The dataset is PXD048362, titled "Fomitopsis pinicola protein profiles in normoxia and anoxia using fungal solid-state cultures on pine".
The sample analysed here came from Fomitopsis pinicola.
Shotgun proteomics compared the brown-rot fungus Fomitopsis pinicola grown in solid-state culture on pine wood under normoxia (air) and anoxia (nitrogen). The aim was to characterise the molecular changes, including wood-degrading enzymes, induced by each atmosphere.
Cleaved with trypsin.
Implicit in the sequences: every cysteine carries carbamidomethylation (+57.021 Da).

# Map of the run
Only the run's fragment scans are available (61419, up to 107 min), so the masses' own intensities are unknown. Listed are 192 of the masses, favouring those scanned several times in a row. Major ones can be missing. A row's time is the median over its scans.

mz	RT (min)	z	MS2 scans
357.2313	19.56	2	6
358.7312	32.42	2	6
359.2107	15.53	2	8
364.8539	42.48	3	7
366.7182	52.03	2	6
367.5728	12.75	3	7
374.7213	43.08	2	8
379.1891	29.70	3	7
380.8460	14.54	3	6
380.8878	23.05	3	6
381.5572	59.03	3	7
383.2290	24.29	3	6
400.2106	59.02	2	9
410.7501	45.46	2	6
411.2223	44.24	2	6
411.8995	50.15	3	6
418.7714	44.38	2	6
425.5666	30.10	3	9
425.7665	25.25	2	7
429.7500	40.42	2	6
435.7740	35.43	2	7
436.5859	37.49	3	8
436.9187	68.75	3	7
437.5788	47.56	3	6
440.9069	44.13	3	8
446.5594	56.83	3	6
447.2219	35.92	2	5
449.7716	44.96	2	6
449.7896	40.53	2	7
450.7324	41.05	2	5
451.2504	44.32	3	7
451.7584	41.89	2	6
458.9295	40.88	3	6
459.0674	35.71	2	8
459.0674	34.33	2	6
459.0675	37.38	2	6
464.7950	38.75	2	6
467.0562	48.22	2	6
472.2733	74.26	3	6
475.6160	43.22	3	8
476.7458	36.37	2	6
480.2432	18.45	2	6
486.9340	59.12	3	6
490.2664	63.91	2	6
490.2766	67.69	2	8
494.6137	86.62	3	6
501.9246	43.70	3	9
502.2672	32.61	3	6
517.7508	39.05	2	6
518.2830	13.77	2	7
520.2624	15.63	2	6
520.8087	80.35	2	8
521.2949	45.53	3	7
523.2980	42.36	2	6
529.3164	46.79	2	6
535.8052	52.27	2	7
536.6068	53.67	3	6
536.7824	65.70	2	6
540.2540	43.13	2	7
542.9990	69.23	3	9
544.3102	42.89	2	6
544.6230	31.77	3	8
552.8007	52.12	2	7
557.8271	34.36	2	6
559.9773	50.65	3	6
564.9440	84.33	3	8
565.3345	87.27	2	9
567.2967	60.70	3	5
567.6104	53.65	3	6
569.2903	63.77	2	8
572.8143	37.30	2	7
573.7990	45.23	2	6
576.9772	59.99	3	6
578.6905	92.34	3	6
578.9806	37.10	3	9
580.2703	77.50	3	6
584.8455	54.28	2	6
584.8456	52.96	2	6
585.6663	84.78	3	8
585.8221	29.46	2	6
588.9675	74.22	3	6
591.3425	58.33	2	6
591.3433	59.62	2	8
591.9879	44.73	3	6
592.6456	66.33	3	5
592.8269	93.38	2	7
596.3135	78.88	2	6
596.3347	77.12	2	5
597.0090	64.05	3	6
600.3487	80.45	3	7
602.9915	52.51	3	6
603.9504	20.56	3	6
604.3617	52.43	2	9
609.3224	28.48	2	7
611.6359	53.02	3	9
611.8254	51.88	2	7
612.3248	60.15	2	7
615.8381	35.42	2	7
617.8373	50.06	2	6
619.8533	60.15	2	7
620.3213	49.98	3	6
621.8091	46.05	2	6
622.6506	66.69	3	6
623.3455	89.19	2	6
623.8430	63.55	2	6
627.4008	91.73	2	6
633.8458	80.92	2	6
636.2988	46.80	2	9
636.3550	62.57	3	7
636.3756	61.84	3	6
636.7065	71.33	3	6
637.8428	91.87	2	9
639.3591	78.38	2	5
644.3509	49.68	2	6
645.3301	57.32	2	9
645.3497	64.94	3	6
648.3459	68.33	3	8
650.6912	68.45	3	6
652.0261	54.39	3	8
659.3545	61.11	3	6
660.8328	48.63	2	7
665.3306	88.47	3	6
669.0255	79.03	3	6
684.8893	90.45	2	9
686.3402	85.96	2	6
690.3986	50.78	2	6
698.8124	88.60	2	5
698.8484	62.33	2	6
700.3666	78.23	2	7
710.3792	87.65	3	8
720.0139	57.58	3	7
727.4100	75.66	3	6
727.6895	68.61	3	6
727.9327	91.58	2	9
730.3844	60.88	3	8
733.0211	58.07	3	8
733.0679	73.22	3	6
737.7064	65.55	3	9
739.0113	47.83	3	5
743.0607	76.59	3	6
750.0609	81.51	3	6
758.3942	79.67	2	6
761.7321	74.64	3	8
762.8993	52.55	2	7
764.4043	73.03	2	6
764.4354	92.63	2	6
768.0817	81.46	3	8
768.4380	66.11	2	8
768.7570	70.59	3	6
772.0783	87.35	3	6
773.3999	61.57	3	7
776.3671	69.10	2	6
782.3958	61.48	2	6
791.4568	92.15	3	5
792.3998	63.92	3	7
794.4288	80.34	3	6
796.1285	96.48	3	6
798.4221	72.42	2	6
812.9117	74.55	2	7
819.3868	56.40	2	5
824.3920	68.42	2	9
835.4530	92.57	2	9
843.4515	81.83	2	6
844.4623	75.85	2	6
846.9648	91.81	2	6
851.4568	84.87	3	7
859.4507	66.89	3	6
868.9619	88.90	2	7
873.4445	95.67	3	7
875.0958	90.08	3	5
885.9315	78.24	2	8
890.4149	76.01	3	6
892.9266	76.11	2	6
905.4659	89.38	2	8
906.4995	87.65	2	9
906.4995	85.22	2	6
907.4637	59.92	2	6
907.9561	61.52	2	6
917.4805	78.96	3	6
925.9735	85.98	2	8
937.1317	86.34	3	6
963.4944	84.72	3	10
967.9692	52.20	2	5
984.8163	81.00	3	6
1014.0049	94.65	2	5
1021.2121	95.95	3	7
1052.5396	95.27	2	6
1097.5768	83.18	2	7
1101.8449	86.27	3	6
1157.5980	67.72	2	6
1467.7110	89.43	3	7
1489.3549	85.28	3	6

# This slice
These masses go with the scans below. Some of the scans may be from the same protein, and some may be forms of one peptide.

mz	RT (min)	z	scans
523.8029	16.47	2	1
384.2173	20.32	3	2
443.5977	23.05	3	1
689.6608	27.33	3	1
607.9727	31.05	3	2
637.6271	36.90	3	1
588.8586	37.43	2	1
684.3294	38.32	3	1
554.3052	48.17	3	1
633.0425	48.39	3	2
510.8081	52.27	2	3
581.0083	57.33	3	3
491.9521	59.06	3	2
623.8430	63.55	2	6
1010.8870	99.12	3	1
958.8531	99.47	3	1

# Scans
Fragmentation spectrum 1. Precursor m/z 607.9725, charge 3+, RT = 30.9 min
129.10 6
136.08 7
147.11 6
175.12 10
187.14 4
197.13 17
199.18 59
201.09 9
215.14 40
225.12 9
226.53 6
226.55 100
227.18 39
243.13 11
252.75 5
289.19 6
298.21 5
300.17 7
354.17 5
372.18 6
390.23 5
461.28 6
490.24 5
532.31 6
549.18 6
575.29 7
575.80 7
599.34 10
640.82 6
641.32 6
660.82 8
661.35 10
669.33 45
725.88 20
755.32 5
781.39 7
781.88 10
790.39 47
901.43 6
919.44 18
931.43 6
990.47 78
Identified fragments: 790.39 y14++, 669.33 y12++, 215.14 a2, 725.88 y13++, 243.13 b2, 781.88 y14-NH3++, 599.34 y5, 175.12 y1, 225.12 b2-H2O, 660.82 b12++, 575.80 y10++ isotope, 781.39 y14-H2O++, 575.29 y10++, 300.17 y5++, 372.18 b3, 641.32 y11++ isotope, 640.82 y11++, 490.24 y8++, 354.17 b3-H2O
Putative peptide: EIEIGMGIHNEPGNRR
Estimated confidence: secure
Not ruled out: none found

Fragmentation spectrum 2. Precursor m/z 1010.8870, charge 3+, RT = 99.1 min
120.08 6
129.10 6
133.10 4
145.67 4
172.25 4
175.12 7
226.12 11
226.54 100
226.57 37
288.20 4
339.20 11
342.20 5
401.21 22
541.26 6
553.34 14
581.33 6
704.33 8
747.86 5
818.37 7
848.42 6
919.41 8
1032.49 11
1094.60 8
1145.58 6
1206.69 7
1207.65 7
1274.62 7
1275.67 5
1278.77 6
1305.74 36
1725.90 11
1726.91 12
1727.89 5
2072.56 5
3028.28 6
Identified fragments: 1305.74 b12, 401.21 y3, 553.34 b5, 1726.91 y15 isotope, 339.20 PQL internal, 1725.90 y15, 1032.49 y9, 919.41 y8, 704.33 y6, 818.37 y7, 1206.69 b11, 1274.62 y11, 175.12 y1, 1145.58 y10, 581.33 PQLLE internal, 541.26 PSLDQ internal
Putative peptide: RVSPIPSLDQLVPQLLELLTNTSDPER
Estimated confidence: probable
Not ruled out: none found

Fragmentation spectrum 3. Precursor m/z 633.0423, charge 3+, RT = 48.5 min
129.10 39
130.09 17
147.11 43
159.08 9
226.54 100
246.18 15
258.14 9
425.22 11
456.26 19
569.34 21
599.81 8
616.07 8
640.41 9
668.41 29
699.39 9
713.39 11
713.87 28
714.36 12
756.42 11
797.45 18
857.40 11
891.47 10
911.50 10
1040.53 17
Identified fragments: 147.11 y1, 129.10 y1-H2O, 668.41 b6, 569.34 b5, 456.26 b4, 797.45 b7, 1040.53 b9, 130.09 y1-NH3, 246.18 y2, 713.39 b13++, 911.50 b8, 258.14 EK internal, 159.08 GT internal, 640.41 a6
Putative peptide: RAIDLVENEKGTVIIVK
Estimated confidence: secure
Not ruled out: none found

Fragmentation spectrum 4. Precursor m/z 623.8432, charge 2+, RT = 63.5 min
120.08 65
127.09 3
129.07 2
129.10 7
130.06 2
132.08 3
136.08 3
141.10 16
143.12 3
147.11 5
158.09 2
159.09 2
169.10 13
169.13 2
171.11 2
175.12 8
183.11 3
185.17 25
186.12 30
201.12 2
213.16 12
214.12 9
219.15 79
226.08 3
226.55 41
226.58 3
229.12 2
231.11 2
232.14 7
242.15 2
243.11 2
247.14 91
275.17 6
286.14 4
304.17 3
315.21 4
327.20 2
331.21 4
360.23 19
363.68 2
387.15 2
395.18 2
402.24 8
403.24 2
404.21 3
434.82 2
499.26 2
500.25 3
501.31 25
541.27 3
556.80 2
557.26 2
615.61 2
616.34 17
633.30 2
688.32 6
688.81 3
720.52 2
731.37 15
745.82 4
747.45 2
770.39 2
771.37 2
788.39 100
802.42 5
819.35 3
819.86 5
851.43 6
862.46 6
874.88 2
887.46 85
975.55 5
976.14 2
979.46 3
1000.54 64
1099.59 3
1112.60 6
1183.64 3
Identified fragments: 788.39 y8, 247.14 b2, 887.46 y9, 219.15 a2, 120.08 immonium F, 1000.54 y10, 501.31 y5, 185.17 VI-CO internal, 360.23 b3, 616.34 y6, 731.37 y7, 213.16 VI internal, 175.12 y1, 402.24 y4, 232.14 y2, 286.14 DVA internal, 331.21 y3, 143.12 VA-CO internal, 158.09 y1-NH3, 387.15 VGDD internal, 171.11 VA internal, 771.37 y8-NH3, 327.20 VAVG internal
Putative peptide: FVIVGDDVAVGR
Estimated confidence: secure
Not ruled out: none found

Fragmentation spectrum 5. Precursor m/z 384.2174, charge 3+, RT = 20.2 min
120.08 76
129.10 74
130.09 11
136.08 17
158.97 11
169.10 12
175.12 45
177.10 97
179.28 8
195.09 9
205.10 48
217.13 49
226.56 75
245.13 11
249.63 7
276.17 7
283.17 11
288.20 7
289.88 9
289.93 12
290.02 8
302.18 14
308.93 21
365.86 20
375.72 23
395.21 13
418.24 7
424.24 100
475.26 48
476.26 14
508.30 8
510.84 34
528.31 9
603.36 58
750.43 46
Identified fragments: 424.24 y7++, 177.10 a2, 120.08 immonium F, 603.36 y5, 217.13 PF-CO internal, 205.10 b2, 475.26 y4, 750.43 y6, 175.12 y1, 375.72 y6++, 302.18 y5++, 283.17 y7+++, 245.13 PF internal, 276.17 a3, 418.24 y3
Putative peptide: GFVPFKGKDR
Estimated confidence: secure
Not ruled out: none found

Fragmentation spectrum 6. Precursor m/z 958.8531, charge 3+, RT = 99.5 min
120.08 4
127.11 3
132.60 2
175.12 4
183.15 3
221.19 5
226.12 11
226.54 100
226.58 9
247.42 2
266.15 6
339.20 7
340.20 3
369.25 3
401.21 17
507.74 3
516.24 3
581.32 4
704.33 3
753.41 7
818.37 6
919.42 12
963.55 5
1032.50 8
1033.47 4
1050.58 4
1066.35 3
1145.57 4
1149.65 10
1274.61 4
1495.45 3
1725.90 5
Relative to scan 2, the neutral mass is about 156.10 Da lighter. The peaks in common include that scan's y3, y6, y7, y8, y9, y10, y11 and y15. Shifted by that mass: that scan's b11 to 1050.58 (b10 here), b12 to 1149.65 (b11 here).
Identified fragments: 401.21 y3, 919.42 y8, 1149.65 b11, 1032.50 y9, 339.20 PQL internal, 818.37 y7, 266.15 b3-H2O, 1725.90 y15, 1274.61 y11, 581.32 b6, 175.12 y1, 1050.58 b10, 1145.57 y10, 516.24 y4, 704.33 y6, 507.74 y9-H2O++
Putative peptide: VSPIPSLDQLVPQLLELLTNTSDPER
Estimated confidence: probable
Not ruled out: none found

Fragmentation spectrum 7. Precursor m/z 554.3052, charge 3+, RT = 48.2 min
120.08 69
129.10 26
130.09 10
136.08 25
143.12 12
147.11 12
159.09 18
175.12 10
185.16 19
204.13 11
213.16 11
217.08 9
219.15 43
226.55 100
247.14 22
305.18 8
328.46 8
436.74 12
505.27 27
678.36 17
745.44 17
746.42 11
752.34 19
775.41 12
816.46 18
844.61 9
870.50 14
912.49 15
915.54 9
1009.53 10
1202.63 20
Compared with scan 4, the neutral mass is about 414.22 Da heavier. The peaks in common include scan 4's b2. Moved by the same mass: scan 4's y3 to 745.44 (y7 here), y4 to 816.46 (y8 here), y5 to 915.54 (y9 here), y8 to 1202.63 (y12 here).
Identified fragments: 120.08 immonium F, 219.15 a2, 129.10 y1-H2O, 247.14 b2, 1202.63 y12, 816.46 y8, 745.44 y7, 147.11 y1, 204.13 y2, 130.09 y1-NH3, 915.54 y9
Putative peptide: FVIVGDDVAVGRTQGK
Estimated confidence: probable
Not ruled out: none found

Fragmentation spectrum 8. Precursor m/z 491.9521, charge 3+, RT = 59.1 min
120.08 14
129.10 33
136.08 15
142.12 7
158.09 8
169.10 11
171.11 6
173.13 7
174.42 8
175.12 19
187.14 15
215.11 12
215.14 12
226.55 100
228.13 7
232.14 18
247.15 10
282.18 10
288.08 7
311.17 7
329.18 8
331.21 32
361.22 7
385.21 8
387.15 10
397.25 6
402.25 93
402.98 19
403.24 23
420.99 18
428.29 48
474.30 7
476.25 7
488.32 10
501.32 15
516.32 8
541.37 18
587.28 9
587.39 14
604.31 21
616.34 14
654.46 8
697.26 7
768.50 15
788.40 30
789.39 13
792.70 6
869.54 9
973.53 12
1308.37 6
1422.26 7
Against scan 4, this peptide measures about 227.16 Da heavier. Recurring here: that scan's y1, y2, y3, y4, y5, y6 and y8. Shifted by that mass: scan 4's b3 to 587.39 (b5 here).
Identified fragments: 402.25 y4, 331.21 y3, 788.40 y8, 175.12 y1, 232.14 y2, 501.32 y5, 587.39 b5, 616.34 y6, 120.08 immonium F, 973.53 b9, 215.11 y2-NH3, 387.15 VGDD internal, 488.32 KFVI internal, 385.21 IVGD internal, 158.09 y1-NH3, 228.13 AVG internal, 288.08 GDD internal
Putative peptide: VKFVIVGDDVAVGR
Estimated confidence: secure
Not ruled out: none found
Another precursor seems to contribute: LTNILPAIK, charge 2, m/z 491.82; its peaks: 215.14 b2, 329.18 b3, 428.29 y4, 541.37 y5, 654.46 y6, 768.50 y7

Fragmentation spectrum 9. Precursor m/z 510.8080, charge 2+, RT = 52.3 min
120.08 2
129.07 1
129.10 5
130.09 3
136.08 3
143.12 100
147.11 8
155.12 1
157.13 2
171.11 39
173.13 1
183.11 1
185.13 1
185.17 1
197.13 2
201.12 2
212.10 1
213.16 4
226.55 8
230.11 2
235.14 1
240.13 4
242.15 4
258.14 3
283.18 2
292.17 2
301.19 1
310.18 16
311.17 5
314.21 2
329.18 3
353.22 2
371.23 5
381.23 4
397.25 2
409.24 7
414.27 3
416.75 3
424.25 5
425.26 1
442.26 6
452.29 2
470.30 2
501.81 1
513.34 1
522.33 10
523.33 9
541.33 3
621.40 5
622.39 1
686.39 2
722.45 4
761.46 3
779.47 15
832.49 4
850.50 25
Identified fragments: 143.12 a2, 171.11 b2, 850.50 y8, 310.18 y2, 779.47 y7, 522.33 y4, 147.11 y1, 409.24 y3, 371.23 GTVL internal, 129.10 y1-H2O, 621.40 y5, 832.49 y8-H2O, 242.15 b3, 240.13 GTV-H2O internal, 381.23 y7-H2O++, 213.16 VL internal, 722.45 y6, 258.14 GTV internal, 329.18 AGTV internal, 416.75 y8-H2O++, 136.08 immonium Y, 130.09 y1-NH3, 761.46 y7-H2O, 314.21 TVL internal, 230.11 AGT internal, 201.12 TV internal, 292.17 y2-H2O, 157.13 LA-CO internal, 185.17 VL-CO internal, 173.13 TV-CO internal, 183.11 TV-H2O internal, 501.81 p-H2O++, 129.07 AG internal, 185.13 LA internal, 212.10 AGT-H2O internal
Putative peptide: GLAGTVLVYK
Estimated confidence: secure
Not ruled out: none found

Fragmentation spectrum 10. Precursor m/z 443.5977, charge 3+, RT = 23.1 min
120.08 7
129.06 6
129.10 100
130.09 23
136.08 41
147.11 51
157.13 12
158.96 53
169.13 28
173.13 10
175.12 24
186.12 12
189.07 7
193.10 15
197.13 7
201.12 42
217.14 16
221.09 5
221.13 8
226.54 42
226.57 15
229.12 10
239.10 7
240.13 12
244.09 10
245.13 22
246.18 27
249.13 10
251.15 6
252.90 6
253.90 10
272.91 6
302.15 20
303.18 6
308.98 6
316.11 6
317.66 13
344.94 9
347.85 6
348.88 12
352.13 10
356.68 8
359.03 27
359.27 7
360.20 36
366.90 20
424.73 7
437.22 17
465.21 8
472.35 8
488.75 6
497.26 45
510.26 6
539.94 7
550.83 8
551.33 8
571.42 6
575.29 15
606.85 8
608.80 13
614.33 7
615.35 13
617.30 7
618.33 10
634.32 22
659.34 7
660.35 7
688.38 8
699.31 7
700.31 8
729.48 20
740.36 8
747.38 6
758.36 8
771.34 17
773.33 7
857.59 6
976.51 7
Relative to scan 3, the neutral mass is about 568.33 Da lighter. Shared peaks include that scan's y1 and y2. Shifted by that mass: scan 3's b7 to 229.12 (b2 here).
Identified fragments: 129.10 y1-H2O, 147.11 y1, 201.12 a2, 246.18 y2, 130.09 y1-NH3, 729.48 y7, 615.35 y11++, 229.12 b2, 758.36 b7, 551.33 y10++ isotope, 550.83 y10++, 472.35 y4, 606.85 y11-NH3++, 740.36 b7-H2O, 359.27 y3, 857.59 y8, 571.42 y5
Putative peptide: VENEKGTVIIVK
Estimated confidence: secure
Not ruled out: none found

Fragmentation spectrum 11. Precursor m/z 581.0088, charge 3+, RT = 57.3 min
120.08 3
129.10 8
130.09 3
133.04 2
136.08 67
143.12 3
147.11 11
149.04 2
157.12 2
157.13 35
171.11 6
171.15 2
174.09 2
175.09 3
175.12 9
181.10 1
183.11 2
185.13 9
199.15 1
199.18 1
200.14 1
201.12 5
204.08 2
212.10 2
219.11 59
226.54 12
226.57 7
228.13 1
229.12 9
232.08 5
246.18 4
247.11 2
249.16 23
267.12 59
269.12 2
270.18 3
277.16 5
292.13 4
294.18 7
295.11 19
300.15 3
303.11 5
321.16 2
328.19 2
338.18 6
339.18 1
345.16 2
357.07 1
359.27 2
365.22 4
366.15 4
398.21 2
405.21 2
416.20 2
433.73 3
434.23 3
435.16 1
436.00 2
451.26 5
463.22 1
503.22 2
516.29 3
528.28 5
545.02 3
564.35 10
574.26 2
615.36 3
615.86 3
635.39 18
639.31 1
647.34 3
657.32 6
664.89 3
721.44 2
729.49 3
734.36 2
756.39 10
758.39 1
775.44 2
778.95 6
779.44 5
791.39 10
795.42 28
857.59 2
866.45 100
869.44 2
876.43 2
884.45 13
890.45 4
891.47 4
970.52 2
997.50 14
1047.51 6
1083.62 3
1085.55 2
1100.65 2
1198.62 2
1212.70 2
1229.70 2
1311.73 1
Against scan 3, the neutral mass is about 156.10 Da lighter. Recurring here: that scan's y1 and y2. Moved by the same mass: scan 3's b4 to 300.15 (b3 here).
Identified fragments: 157.13 a2, 884.45 b8, 147.11 y1, 185.13 b2, 129.10 y1-H2O, 778.95 y14++, 246.18 y2, 130.09 y1-NH3, 615.86 y11++ isotope, 664.89 y12++, 615.36 y11++, 729.49 y7, 300.15 b3, 1083.62 y10-NH3, 1100.65 y10, 1229.70 y11, 857.59 y8, 721.44 y13++, 359.27 y3, 1212.70 y11-NH3, 1311.73 y12-NH3
Putative peptide: AIDLVENEKGTVIIVK
Estimated confidence: probable
Not ruled out: none found
Another precursor seems to contribute: YMACALLYR, charge 2, m/z 580.78; its peaks: 175.12 y1, 295.11 b2, 338.18 y2, 366.15 b3, 451.26 y3, 564.35 y4, 635.39 y5, 795.42 y6, 866.45 y7, 997.50 y8

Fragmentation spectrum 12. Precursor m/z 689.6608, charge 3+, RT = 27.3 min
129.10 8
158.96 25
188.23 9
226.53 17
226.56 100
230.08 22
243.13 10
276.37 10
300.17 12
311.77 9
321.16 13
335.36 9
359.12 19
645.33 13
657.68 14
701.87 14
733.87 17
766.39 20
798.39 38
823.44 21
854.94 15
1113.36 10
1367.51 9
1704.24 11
Identified fragments: 798.39 y14++, 230.08 b2, 766.39 y14-CH4SO++, 359.12 b3, 733.87 y13++, 854.94 y15++, 701.87 y13-CH4SO++, 300.17 y5++, 243.13 y4-NH3++
Putative peptide: DNEIEIGM(ox)GIHNEPGNRR
Estimated confidence: probable
Not ruled out: none found

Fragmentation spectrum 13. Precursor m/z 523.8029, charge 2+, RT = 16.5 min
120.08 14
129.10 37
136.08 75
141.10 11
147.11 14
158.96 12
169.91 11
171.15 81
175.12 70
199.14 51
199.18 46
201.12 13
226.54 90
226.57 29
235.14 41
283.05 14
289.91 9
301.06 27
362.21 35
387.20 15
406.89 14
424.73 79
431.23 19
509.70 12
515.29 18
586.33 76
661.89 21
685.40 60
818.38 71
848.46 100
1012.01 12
Identified fragments: 848.46 y7, 171.15 a2, 424.73 y7++, 586.33 y5, 136.08 immonium Y, 175.12 y1, 685.40 y6, 199.14 b2, 362.21 b3, 515.29 y4, 387.20 y3
Putative peptide: VVYVAKPDR
Estimated confidence: secure
Not ruled out: none found

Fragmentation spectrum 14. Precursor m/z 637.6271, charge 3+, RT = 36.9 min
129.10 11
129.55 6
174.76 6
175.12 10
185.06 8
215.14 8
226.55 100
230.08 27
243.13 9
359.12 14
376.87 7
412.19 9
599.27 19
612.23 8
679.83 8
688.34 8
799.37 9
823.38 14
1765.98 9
Identified fragments: 230.08 b2, 599.27 y11++, 823.38 y7, 359.12 b3, 175.12 y1, 412.19 y7++
Putative peptide: DNEIEIGM(ox)GIHNEPGNR
Estimated confidence: probable
Not ruled out: none found

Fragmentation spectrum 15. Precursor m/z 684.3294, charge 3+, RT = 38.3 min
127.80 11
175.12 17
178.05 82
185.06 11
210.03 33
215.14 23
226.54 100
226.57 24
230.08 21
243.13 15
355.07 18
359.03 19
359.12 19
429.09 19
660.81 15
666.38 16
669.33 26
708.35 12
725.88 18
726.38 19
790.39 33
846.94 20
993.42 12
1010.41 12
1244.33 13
Relative to scan 12, this peptide measures about 15.99 Da lighter. Shared peaks include scan 12's b2 and b3. Shifted by that mass, divided by the ion's charge: scan 12's y13++ to 725.88, y14++ to 790.39, y15++ to 846.94.
Identified fragments: 790.39 y14++, 669.33 y12++, 230.08 b2, 846.94 y15++, 359.12 b3, 726.38 y13++ isotope, 725.88 y13++, 175.12 y1, 660.81 y12-NH3++, 243.13 y4-NH3++
Putative peptide: DNEIEIGMGIHNEPGNRR
Estimated confidence: probable
Not ruled out: none found

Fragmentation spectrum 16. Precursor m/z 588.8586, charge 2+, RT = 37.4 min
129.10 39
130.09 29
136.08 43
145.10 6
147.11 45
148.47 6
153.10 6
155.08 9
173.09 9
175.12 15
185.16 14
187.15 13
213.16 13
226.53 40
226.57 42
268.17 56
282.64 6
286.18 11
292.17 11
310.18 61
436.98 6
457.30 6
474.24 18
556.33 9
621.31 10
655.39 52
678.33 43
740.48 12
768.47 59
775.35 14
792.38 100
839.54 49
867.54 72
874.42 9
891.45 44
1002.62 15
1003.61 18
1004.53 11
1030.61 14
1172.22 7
Identified fragments: 867.54 b9, 310.18 y2, 768.47 b8, 655.39 b7, 839.54 a9, 147.11 y1, 136.08 immonium Y, 129.10 y1-H2O, 130.09 y1-NH3, 1003.61 a10 isotope, 1002.62 a10, 1030.61 b10, 740.48 a8, 292.17 y2-H2O, 556.33 b6
Putative peptide: RGLAGTVLVYK
Estimated confidence: secure
Not ruled out: none found

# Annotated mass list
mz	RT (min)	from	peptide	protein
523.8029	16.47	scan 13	VVYVAKPDR	Dihydroxyacetone kinase (S8FHL0)
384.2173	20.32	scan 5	GFVPFKGKDR	Dihydroxyacetone kinase (S8FHL0)
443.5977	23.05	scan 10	VENEKGTVIIVK	Dihydroxyacetone kinase (S8FHL0)
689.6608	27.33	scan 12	DNEIEIGM(ox)GIHNEPGNRR	Dihydroxyacetone kinase (S8FHL0)
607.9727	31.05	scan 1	EIEIGMGIHNEPGNRR	Dihydroxyacetone kinase (S8FHL0)
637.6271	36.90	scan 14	DNEIEIGM(ox)GIHNEPGNR	Dihydroxyacetone kinase (S8FHL0)
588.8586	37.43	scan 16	RGLAGTVLVYK	Dihydroxyacetone kinase (S8FHL0)
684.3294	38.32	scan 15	DNEIEIGMGIHNEPGNRR	Dihydroxyacetone kinase (S8FHL0)
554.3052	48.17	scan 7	FVIVGDDVAVGRTQGK	Dihydroxyacetone kinase (S8FHL0)
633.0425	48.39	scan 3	RAIDLVENEKGTVIIVK	Dihydroxyacetone kinase (S8FHL0)
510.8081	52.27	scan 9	GLAGTVLVYK	Dihydroxyacetone kinase (S8FHL0)
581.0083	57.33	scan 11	AIDLVENEKGTVIIVK	Dihydroxyacetone kinase (S8FHL0)
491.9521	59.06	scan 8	VKFVIVGDDVAVGR	Dihydroxyacetone kinase (S8FHL0)
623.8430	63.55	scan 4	FVIVGDDVAVGR	Dihydroxyacetone kinase (S8FHL0)
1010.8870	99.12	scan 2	RVSPIPSLDQLVPQLLELLTNTSDPER	Dihydroxyacetone kinase (S8FHL0)
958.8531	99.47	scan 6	VSPIPSLDQLVPQLLELLTNTSDPER	Dihydroxyacetone kinase (S8FHL0)

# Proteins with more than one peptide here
- Scans 1, 2, 3, 4, 5, 6, 7, 8, 9, 10, 11, 12, 13, 14, 15 and 16: 15 peptides of Dihydroxyacetone kinase (FOMPIDRAFT_1023465, S8FHL0, Fomitopsis schrenkii). These scans cover residues 38-46, 91-107, 134-151, 156-166 and 216-269 of its 596 residues.